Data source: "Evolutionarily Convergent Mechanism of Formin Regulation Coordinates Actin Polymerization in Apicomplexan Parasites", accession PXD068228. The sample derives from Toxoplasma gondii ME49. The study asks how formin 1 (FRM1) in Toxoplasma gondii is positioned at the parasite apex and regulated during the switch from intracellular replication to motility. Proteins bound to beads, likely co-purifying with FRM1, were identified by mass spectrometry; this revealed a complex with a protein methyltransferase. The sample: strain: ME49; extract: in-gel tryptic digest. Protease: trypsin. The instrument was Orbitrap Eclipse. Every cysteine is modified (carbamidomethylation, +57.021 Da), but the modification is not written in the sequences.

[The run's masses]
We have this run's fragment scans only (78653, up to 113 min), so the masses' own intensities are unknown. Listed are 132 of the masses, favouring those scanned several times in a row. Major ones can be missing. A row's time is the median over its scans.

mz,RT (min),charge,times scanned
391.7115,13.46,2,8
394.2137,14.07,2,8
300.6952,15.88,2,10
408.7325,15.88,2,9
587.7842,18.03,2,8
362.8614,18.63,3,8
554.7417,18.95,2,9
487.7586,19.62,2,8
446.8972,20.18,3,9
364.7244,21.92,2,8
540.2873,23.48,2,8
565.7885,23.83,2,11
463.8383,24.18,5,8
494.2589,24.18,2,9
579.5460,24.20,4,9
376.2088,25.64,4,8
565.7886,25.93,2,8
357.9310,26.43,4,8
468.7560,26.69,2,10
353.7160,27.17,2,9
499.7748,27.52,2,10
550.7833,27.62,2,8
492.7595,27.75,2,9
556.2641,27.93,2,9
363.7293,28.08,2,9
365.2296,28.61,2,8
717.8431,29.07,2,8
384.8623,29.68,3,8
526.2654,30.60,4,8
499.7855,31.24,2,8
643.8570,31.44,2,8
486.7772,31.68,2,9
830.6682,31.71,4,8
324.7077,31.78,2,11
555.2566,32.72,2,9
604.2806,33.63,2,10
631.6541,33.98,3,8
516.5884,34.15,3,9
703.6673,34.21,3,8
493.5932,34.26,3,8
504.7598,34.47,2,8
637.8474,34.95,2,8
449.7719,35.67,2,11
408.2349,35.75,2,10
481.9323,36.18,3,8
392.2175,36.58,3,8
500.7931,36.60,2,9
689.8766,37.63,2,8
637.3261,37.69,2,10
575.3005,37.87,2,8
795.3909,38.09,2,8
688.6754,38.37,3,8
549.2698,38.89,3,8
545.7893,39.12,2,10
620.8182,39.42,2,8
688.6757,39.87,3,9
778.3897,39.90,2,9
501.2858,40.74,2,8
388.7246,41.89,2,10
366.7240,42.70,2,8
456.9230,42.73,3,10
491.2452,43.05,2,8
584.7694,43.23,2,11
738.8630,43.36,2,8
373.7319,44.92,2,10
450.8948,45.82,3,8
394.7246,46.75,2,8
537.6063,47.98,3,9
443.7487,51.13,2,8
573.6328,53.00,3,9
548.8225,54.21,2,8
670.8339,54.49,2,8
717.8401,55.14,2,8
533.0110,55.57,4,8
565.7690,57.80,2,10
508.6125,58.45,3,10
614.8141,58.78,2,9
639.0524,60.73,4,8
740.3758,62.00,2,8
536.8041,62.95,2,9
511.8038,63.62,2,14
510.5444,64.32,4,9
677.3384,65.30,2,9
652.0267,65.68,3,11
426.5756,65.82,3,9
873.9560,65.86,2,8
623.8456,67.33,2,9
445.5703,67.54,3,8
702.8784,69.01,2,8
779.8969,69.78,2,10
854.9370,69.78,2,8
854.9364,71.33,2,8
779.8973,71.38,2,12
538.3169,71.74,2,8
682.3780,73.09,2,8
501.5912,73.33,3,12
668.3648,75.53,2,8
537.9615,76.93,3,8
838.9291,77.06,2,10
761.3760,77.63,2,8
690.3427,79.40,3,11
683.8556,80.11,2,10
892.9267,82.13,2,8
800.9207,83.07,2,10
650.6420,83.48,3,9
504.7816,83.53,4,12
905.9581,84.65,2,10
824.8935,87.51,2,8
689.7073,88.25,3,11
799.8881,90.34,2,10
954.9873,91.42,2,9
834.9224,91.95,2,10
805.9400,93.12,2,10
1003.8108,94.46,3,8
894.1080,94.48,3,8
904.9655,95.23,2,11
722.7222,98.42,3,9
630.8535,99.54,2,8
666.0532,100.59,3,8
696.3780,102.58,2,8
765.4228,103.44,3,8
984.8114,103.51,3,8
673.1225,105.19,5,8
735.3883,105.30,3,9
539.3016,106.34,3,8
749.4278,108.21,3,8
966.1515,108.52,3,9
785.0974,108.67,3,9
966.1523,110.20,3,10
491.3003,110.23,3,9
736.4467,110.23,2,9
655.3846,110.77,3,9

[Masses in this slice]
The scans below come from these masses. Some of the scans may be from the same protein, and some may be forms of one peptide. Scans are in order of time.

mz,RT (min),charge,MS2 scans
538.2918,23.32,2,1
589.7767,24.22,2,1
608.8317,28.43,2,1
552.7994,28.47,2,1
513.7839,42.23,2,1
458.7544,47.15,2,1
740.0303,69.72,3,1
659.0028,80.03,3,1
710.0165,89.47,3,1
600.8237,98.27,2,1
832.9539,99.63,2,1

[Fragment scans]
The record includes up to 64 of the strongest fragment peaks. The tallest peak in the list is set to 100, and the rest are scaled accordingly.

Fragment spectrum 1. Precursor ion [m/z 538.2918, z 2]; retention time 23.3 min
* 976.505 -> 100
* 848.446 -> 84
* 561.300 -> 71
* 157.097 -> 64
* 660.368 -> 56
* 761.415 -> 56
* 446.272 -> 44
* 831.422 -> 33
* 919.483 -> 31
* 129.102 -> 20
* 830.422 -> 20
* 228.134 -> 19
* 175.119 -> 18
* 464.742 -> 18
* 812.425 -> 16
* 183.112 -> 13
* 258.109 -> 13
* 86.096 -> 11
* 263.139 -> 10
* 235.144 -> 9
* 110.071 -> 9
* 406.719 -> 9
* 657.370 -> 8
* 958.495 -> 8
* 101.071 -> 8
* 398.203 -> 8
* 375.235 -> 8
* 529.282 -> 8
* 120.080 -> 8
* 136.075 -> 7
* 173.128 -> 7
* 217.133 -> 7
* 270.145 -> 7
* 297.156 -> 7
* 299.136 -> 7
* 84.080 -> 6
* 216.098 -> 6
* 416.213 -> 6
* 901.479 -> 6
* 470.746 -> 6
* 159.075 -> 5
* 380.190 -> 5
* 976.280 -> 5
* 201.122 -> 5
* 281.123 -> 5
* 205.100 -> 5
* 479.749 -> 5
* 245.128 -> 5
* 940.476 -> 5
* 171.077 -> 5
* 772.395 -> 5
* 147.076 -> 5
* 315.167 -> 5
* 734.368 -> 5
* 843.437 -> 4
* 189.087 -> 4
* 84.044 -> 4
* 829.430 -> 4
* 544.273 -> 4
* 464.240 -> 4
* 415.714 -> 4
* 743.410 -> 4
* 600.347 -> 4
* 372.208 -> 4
Suggested sequence: VGASTVDATVR - 0.99
Fragment ions: y1 = 175.119, y3 = 375.235, y4 = 446.272, y5 = 561.300, y6 = 660.368, y7 = 761.415, y8 = 848.446, y9 = 919.483, y10 = 976.505, b2 = 157.097, b3 = 228.134, b4 = 315.167, b5 = 416.213, y5-NH3 = 544.273, y7-H2O = 743.410, y7-H2O(2+) = 372.208, y8-NH3 = 831.422, y10-H2O = 958.495, y10-H2O(2+) = 479.749, b4-H2O = 297.156, b5-H2O = 398.203, a2 = 129.102, p-H2O(2+) = 529.282, int AS = 159.075, int ST-H2O = 171.077, int TV-CO = 173.128, int TV-H2O = 183.112, int ST = 189.087, int TV = 201.122, int GAS = 216.098

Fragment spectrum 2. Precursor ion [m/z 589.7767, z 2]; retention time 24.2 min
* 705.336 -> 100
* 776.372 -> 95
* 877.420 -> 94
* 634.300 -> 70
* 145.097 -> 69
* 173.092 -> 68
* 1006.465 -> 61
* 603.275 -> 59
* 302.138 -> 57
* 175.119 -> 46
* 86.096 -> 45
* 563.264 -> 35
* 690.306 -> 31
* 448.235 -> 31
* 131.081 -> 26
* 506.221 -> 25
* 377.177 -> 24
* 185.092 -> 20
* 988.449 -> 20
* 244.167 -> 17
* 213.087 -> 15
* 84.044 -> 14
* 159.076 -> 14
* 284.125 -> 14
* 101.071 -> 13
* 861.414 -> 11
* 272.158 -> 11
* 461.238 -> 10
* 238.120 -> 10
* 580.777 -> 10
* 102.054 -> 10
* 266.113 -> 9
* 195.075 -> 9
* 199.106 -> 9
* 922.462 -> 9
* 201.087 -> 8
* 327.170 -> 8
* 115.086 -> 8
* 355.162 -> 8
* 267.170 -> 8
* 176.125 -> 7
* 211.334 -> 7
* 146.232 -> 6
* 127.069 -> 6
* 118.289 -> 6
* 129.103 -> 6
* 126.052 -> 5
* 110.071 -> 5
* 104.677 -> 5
Suggested sequence: TAETAAADCLR - 0.99
Fragment ions: y1 = 175.119, y3 = 448.235, y4 = 563.264, y5 = 634.300, y6 = 705.336, y7 = 776.372, y8 = 877.420, y9 = 1006.465, b2 = 173.092, b3 = 302.138, y9-H2O = 988.449, b3-H2O = 284.125, a2 = 145.097, p-H2O(2+) = 580.777, int AE = 201.087, immonium E-H2O = 84.044, immonium L/I = 86.096, immonium E = 102.054
Likely co-fragmented peptide: SAIEGEHKEEAPSQGLSPESDR (4+, m/z 589.03): b2 = 159.076, y3 = 377.177, y4 = 506.221, y5 = 603.275, y6 = 690.306

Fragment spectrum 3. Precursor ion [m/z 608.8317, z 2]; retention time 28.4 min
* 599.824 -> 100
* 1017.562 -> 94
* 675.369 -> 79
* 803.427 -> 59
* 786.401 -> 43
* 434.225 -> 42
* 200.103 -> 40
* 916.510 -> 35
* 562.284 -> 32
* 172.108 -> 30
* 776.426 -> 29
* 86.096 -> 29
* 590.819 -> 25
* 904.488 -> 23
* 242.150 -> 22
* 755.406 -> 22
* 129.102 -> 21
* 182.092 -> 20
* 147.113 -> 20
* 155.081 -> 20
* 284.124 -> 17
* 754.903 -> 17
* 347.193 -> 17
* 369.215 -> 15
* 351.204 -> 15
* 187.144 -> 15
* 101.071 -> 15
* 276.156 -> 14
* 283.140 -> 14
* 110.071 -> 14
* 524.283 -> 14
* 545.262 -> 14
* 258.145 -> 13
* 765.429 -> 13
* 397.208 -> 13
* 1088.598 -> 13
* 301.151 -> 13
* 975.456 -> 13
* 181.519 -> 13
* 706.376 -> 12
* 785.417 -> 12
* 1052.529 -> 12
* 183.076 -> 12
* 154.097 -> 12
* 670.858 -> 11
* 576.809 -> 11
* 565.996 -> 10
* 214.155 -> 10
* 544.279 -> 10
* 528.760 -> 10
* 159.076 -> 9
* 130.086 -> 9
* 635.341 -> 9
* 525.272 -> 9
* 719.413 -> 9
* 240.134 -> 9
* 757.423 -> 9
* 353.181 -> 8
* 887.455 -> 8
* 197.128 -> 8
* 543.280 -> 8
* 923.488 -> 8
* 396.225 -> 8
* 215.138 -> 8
Suggested sequence: QATLQLQSAEK - 0.99
Fragment ions: y1 = 147.113, y2 = 276.156, y3 = 347.193, y4 = 434.225, y5 = 562.284, y6 = 675.369, y7 = 803.427, y8 = 916.510, y9 = 1017.562, y10 = 1088.598, b2 = 200.103, b3 = 301.151, y1-H2O = 129.102, y1-NH3 = 130.086, y2-H2O = 258.145, y5-H2O = 544.279, y5-NH3 = 545.262, y7-H2O = 785.417, y7-NH3 = 786.401, b2-H2O = 182.092, b2-NH3 = 183.076, b3-H2O = 283.140, b3-NH3 = 284.124, b4-H2O = 396.225, b4-NH3 = 397.208, b5-H2O = 524.283, b5-NH3 = 525.272, b7-H2O = 765.429, b9-H2O = 923.488, b10-H2O = 1052.529, a1 = 101.071, a2 = 172.108, p-H2O(2+) = 599.824, int SA = 159.076, int TL-CO = 187.144, int TL-H2O = 197.128, int LQ-CO = 214.155, int TL = 215.138, int LQ = 242.150, immonium L/I = 86.096

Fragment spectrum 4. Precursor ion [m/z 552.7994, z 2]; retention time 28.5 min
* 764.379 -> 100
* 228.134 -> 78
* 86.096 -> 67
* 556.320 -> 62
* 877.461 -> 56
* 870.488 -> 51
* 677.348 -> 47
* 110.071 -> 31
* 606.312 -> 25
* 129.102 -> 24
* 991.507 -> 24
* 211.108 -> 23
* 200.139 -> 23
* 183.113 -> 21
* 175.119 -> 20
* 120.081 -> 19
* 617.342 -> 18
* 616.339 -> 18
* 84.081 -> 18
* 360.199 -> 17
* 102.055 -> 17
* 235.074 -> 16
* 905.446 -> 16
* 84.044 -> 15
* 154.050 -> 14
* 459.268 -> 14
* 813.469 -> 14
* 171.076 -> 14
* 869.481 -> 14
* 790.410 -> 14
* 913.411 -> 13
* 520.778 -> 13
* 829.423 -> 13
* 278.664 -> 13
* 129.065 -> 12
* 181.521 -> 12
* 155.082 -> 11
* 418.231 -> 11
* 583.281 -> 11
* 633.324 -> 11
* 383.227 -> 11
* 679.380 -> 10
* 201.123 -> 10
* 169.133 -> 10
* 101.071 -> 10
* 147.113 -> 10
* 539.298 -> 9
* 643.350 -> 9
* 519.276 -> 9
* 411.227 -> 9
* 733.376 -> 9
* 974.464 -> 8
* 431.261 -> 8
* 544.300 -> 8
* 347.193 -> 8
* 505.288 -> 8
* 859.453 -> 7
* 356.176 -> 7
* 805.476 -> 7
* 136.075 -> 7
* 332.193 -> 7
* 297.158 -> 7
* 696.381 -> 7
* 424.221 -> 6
Suggested sequence: LNLSASTAAEK - 0.99
Fragment ions: y1 = 147.113, y3 = 347.193, y4 = 418.231, y5 = 519.276, y6 = 606.312, y7 = 677.348, y8 = 764.379, y9 = 877.461, y10 = 991.507, b2 = 228.134, y1-H2O = 129.102, y9-H2O = 859.453, b2-NH3 = 211.108, b4-NH3 = 411.227, a2 = 200.139, int LS-H2O = 183.113, int LS = 201.123, immonium E-H2O = 84.044, immonium K-NH3 = 84.081, immonium L/I = 86.096, immonium E = 102.055

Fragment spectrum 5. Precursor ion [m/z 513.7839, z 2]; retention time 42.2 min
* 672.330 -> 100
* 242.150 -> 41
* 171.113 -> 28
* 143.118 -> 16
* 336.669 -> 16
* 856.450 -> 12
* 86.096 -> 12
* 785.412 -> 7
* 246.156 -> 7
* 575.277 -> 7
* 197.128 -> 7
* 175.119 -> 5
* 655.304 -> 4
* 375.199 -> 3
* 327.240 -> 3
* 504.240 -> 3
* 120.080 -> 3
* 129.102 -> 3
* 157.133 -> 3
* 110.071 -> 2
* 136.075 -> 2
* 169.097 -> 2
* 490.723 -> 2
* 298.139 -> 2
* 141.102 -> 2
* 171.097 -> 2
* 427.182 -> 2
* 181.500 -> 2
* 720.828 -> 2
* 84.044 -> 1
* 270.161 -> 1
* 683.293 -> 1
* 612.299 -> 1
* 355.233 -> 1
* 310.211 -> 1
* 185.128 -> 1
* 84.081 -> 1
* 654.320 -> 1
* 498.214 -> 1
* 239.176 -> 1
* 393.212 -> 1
Suggested sequence: GLALPAEEAR - 0.99
Fragment ions: y1 = 175.119, y2 = 246.156, y3 = 375.199, y4 = 504.240, y5 = 575.277, y6 = 672.330, y6(2+) = 336.669, y7 = 785.412, y7(2+) = 393.212, y8 = 856.450, b2 = 171.113, b3 = 242.150, b4 = 355.233, y6-H2O = 654.320, y6-NH3 = 655.304, a2 = 143.118, a4 = 327.240, int PA-CO = 141.102, int LA-CO = 157.133, int PA = 169.097, int LA = 185.128, int PAE = 298.139, int PAEE = 427.182, immonium E-H2O = 84.044, immonium L/I = 86.096

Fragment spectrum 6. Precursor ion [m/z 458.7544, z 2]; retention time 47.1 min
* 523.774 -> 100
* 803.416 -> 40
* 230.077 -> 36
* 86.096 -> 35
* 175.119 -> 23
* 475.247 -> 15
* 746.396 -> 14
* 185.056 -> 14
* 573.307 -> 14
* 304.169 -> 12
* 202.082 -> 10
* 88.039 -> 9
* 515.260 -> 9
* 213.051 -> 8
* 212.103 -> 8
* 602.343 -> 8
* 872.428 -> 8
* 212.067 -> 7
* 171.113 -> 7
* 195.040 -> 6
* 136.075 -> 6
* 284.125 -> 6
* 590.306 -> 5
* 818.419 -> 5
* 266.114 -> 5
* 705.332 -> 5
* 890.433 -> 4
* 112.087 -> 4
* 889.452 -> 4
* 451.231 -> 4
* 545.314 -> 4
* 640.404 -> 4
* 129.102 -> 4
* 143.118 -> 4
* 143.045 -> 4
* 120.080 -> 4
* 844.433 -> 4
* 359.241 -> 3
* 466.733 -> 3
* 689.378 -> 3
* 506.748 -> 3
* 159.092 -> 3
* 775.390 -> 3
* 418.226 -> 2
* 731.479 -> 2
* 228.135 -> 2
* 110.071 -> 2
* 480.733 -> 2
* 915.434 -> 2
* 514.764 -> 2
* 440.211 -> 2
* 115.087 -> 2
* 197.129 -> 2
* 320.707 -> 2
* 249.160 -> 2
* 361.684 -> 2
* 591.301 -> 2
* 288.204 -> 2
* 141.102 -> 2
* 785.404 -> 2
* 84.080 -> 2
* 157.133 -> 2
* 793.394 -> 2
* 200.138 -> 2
Suggested sequence: LGGSGWALR - 0.99
Fragment ions: y1 = 175.119, y2 = 288.204, y3 = 359.241, y4 = 545.314, y5 = 602.343, y6 = 689.378, y7 = 746.396, y8 = 803.416, b2 = 171.113, b3 = 228.135, y8-H2O = 785.404, a2 = 143.118, a3 = 200.138, int GGS = 202.082, immonium L/I = 86.096, immonium R-NH3 = 112.087, immonium W = 159.092

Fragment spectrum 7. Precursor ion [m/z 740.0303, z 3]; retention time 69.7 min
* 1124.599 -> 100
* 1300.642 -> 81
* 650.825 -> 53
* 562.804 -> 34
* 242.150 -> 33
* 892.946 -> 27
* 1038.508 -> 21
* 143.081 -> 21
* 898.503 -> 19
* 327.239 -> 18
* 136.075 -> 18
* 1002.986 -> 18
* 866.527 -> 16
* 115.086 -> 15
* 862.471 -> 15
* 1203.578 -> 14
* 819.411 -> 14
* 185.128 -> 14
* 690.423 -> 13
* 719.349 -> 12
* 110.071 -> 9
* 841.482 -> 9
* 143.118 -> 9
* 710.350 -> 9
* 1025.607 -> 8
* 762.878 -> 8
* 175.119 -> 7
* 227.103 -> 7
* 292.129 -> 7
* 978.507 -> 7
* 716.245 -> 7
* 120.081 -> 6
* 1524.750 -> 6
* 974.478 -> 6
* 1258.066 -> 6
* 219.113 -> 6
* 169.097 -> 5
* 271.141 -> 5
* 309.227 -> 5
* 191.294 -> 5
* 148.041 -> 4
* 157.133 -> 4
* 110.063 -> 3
Suggested sequence: AAAGYFLSHPPEDGDTTVLTR - 0.99
Fragment ions: y1 = 175.119, y6 = 690.423, y8 = 862.471, y11 = 1203.578, y12 = 1300.642, y12(2+) = 650.825, y13(2+) = 719.349, y14 = 1524.750, y14(2+) = 762.878, y15(2+) = 819.411, y16(2+) = 892.946, y17(2+) = 974.478, y18(2+) = 1002.986, y19(2+) = 1038.508, b2 = 143.081, b4 = 271.141, y13-H2O(2+) = 710.350, a2 = 115.086, int PE = 227.103, int AGY = 292.129, immonium H = 110.071, immonium F = 120.081, immonium Y = 136.075

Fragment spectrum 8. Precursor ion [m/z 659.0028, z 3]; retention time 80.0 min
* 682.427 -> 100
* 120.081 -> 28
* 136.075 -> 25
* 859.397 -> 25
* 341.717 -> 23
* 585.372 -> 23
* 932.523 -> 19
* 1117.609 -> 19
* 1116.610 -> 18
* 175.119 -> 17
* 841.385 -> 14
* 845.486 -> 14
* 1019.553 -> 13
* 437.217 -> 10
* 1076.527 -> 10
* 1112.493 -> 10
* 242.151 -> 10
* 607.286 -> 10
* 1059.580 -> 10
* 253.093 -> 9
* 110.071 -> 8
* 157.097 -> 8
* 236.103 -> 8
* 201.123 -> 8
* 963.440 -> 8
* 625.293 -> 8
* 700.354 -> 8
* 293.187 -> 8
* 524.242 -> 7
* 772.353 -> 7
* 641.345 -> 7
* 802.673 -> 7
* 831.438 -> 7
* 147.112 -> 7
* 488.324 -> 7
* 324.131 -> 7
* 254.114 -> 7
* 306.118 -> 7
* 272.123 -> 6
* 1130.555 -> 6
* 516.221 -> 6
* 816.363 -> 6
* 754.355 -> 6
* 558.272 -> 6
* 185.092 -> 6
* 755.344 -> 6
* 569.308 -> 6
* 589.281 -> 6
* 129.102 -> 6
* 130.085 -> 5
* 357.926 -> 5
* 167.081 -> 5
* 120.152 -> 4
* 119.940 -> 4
Suggested sequence: HDALSTFSPSSYPPSLLR - 0.99
Fragment ions: y1 = 175.119, y4 = 488.324, y5 = 585.372, y5(2+) = 293.187, y6 = 682.427, y6(2+) = 341.717, y7 = 845.486, y8 = 932.523, y9 = 1019.553, y10 = 1116.610, b2 = 253.093, b3 = 324.131, b4 = 437.217, b5 = 524.242, b6 = 625.293, b7 = 772.353, b8 = 859.397, b3-H2O = 306.118, b6-H2O = 607.286, b7-H2O = 754.355, b8-H2O = 841.385, b11-H2O = 1112.493, int SP-CO = 157.097, int SP-H2O = 167.081, int SP = 185.092, int LS = 201.123, int SPS-H2O = 254.114, int SPS = 272.123, immonium H = 110.071, immonium F = 120.081, immonium Y = 136.075, y10 iso1 = 1117.609

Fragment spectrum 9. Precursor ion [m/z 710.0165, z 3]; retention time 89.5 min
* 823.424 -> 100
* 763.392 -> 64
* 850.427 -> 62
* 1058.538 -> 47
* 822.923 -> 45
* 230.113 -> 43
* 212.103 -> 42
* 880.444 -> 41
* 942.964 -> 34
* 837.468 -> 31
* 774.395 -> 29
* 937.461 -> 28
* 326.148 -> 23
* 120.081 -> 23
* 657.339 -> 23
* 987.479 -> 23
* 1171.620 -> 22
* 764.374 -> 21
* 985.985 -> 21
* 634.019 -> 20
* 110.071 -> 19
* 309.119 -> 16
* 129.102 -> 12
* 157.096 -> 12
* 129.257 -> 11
Suggested sequence: ASPNNPFAASLAHSPFASWR - 0.90
Fragment ions: y6 = 763.392, y7 = 850.427, y8 = 987.479, y14(2+) = 774.395, y15(2+) = 822.923, int AAS-H2O = 212.103, int AAS = 230.113, int PNN = 326.148, immonium H = 110.071, immonium F = 120.081

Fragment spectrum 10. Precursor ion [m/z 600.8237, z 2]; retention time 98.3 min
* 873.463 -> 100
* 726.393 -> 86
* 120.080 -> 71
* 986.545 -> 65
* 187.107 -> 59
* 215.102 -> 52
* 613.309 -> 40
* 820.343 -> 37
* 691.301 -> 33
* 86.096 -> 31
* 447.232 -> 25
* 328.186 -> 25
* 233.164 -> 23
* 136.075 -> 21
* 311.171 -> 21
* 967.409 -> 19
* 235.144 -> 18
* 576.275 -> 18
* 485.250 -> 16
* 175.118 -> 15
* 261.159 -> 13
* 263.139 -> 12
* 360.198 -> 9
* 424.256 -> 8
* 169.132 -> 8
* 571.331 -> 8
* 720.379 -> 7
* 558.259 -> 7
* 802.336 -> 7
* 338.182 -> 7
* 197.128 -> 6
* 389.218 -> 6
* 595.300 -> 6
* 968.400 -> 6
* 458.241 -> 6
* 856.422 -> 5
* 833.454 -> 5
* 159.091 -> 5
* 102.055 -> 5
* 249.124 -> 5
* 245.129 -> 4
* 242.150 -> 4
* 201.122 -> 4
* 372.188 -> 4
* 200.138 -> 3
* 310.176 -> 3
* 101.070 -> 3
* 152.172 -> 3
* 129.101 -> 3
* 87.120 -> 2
Suggested sequence: DVLFLQFYR - 0.99
Fragment ions: y1 = 175.118, y2 = 338.182, y3 = 485.250, y4 = 613.309, y5 = 726.393, y6 = 873.463, y7 = 986.545, b2 = 215.102, b3 = 328.186, y4-H2O = 595.300, b3-H2O = 310.176, a2 = 187.107, int LF-CO = 233.164, int LQ = 242.150, int LF = 261.159, int FLQ = 389.218, immonium L/I = 86.096, immonium Q = 101.070, immonium F = 120.080, immonium Y = 136.075
Likely co-fragmented peptide: YVFPVNLFEDESGQR (3+, m/z 600.62): b2 = 263.139, y3 = 360.198, y4 = 447.232, y5 = 576.275, y6 = 691.301, y7 = 820.343, b7 = 833.454, y8 = 967.409

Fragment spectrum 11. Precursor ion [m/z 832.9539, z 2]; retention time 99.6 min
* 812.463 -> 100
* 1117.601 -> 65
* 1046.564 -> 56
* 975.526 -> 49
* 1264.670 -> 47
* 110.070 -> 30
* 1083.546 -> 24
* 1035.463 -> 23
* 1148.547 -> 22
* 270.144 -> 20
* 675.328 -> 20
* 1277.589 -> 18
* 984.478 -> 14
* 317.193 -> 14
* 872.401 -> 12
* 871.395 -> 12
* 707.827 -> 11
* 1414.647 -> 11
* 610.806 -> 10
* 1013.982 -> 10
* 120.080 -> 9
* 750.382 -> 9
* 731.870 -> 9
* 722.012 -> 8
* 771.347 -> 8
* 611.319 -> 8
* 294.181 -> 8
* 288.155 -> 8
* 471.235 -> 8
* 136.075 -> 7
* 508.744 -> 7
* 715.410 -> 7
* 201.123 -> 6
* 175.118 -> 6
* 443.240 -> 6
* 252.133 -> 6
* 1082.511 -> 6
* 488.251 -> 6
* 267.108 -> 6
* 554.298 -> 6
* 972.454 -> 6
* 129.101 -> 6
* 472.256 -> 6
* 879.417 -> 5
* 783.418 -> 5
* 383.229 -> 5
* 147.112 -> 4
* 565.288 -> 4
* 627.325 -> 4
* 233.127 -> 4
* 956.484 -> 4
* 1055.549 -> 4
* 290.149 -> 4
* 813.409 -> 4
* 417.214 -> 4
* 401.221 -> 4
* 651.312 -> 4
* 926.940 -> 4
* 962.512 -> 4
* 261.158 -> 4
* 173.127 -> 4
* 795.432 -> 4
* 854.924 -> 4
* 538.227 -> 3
Suggested sequence: LSSLFAAYPGILDAAR - 0.99
Fragment ions: y1 = 175.118, y3 = 317.193, y7 = 715.410, y8 = 812.463, y9 = 975.526, y10 = 1046.564, y11 = 1117.601, y12 = 1264.670, b2 = 201.123, b3 = 288.155, y8-NH3 = 795.432, b3-H2O = 270.144, b4-H2O = 383.229, a2 = 173.127, int LF = 261.158, int FAA = 290.149, immonium F = 120.080, immonium Y = 136.075
Likely co-fragmented peptide: YGIHGVEDLVHEIYTCGPYFK (3+, m/z 833.06): y1 = 147.112, y2 = 294.181, b4 = 471.235, y4 = 554.298, y5 = 611.319, b6 = 627.325, y6 = 771.347, b8 = 871.395, y7 = 872.401, b9 = 984.478, y8 = 1035.463, b10 = 1083.546, y9 = 1148.547, y10 = 1277.589, y11 = 1414.647

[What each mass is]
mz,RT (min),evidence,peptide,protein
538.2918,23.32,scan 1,VGASTVDATVR,Uncharacterized protein (S8GIN8)
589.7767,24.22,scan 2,TAETAAADCLR,Uncharacterized protein (S8GIN8)
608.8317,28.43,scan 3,QATLQLQSAEK,Uncharacterized protein (S8GIN8)
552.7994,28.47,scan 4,LNLSASTAAEK,Uncharacterized protein (S8GIN8)
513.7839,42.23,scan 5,GLALPAEEAR,Uncharacterized protein (S8GIN8)
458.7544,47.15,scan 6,LGGSGWALR,Uncharacterized protein (S8GIN8)
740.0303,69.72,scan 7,AAAGYFLSHPPEDGDTTVLTR,Uncharacterized protein (S8GIN8)
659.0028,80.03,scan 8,HDALSTFSPSSYPPSLLR,Uncharacterized protein (S8GIN8)
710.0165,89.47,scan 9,ASPNNPFAASLAHSPFASWR,Uncharacterized protein (S8GIN8)
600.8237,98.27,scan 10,DVLFLQFYR,Uncharacterized protein (S8GIN8)
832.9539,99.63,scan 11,LSSLFAAYPGILDAAR,Uncharacterized protein (S8GIN8)

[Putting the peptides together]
- Scans 1, 2, 3, 4, 5, 6, 7, 8, 9, 10 and 11: 11 peptides of Uncharacterized protein (TGME49_269290, S8GIN8). These scans cover residues 1260-1269, 1748-1758, 1824-1843, 1940-1948, 1950-1960, 2056-2075, 2165-2182, 2202-2217, 2285-2305 and 2454-2464 of its 4668 residues.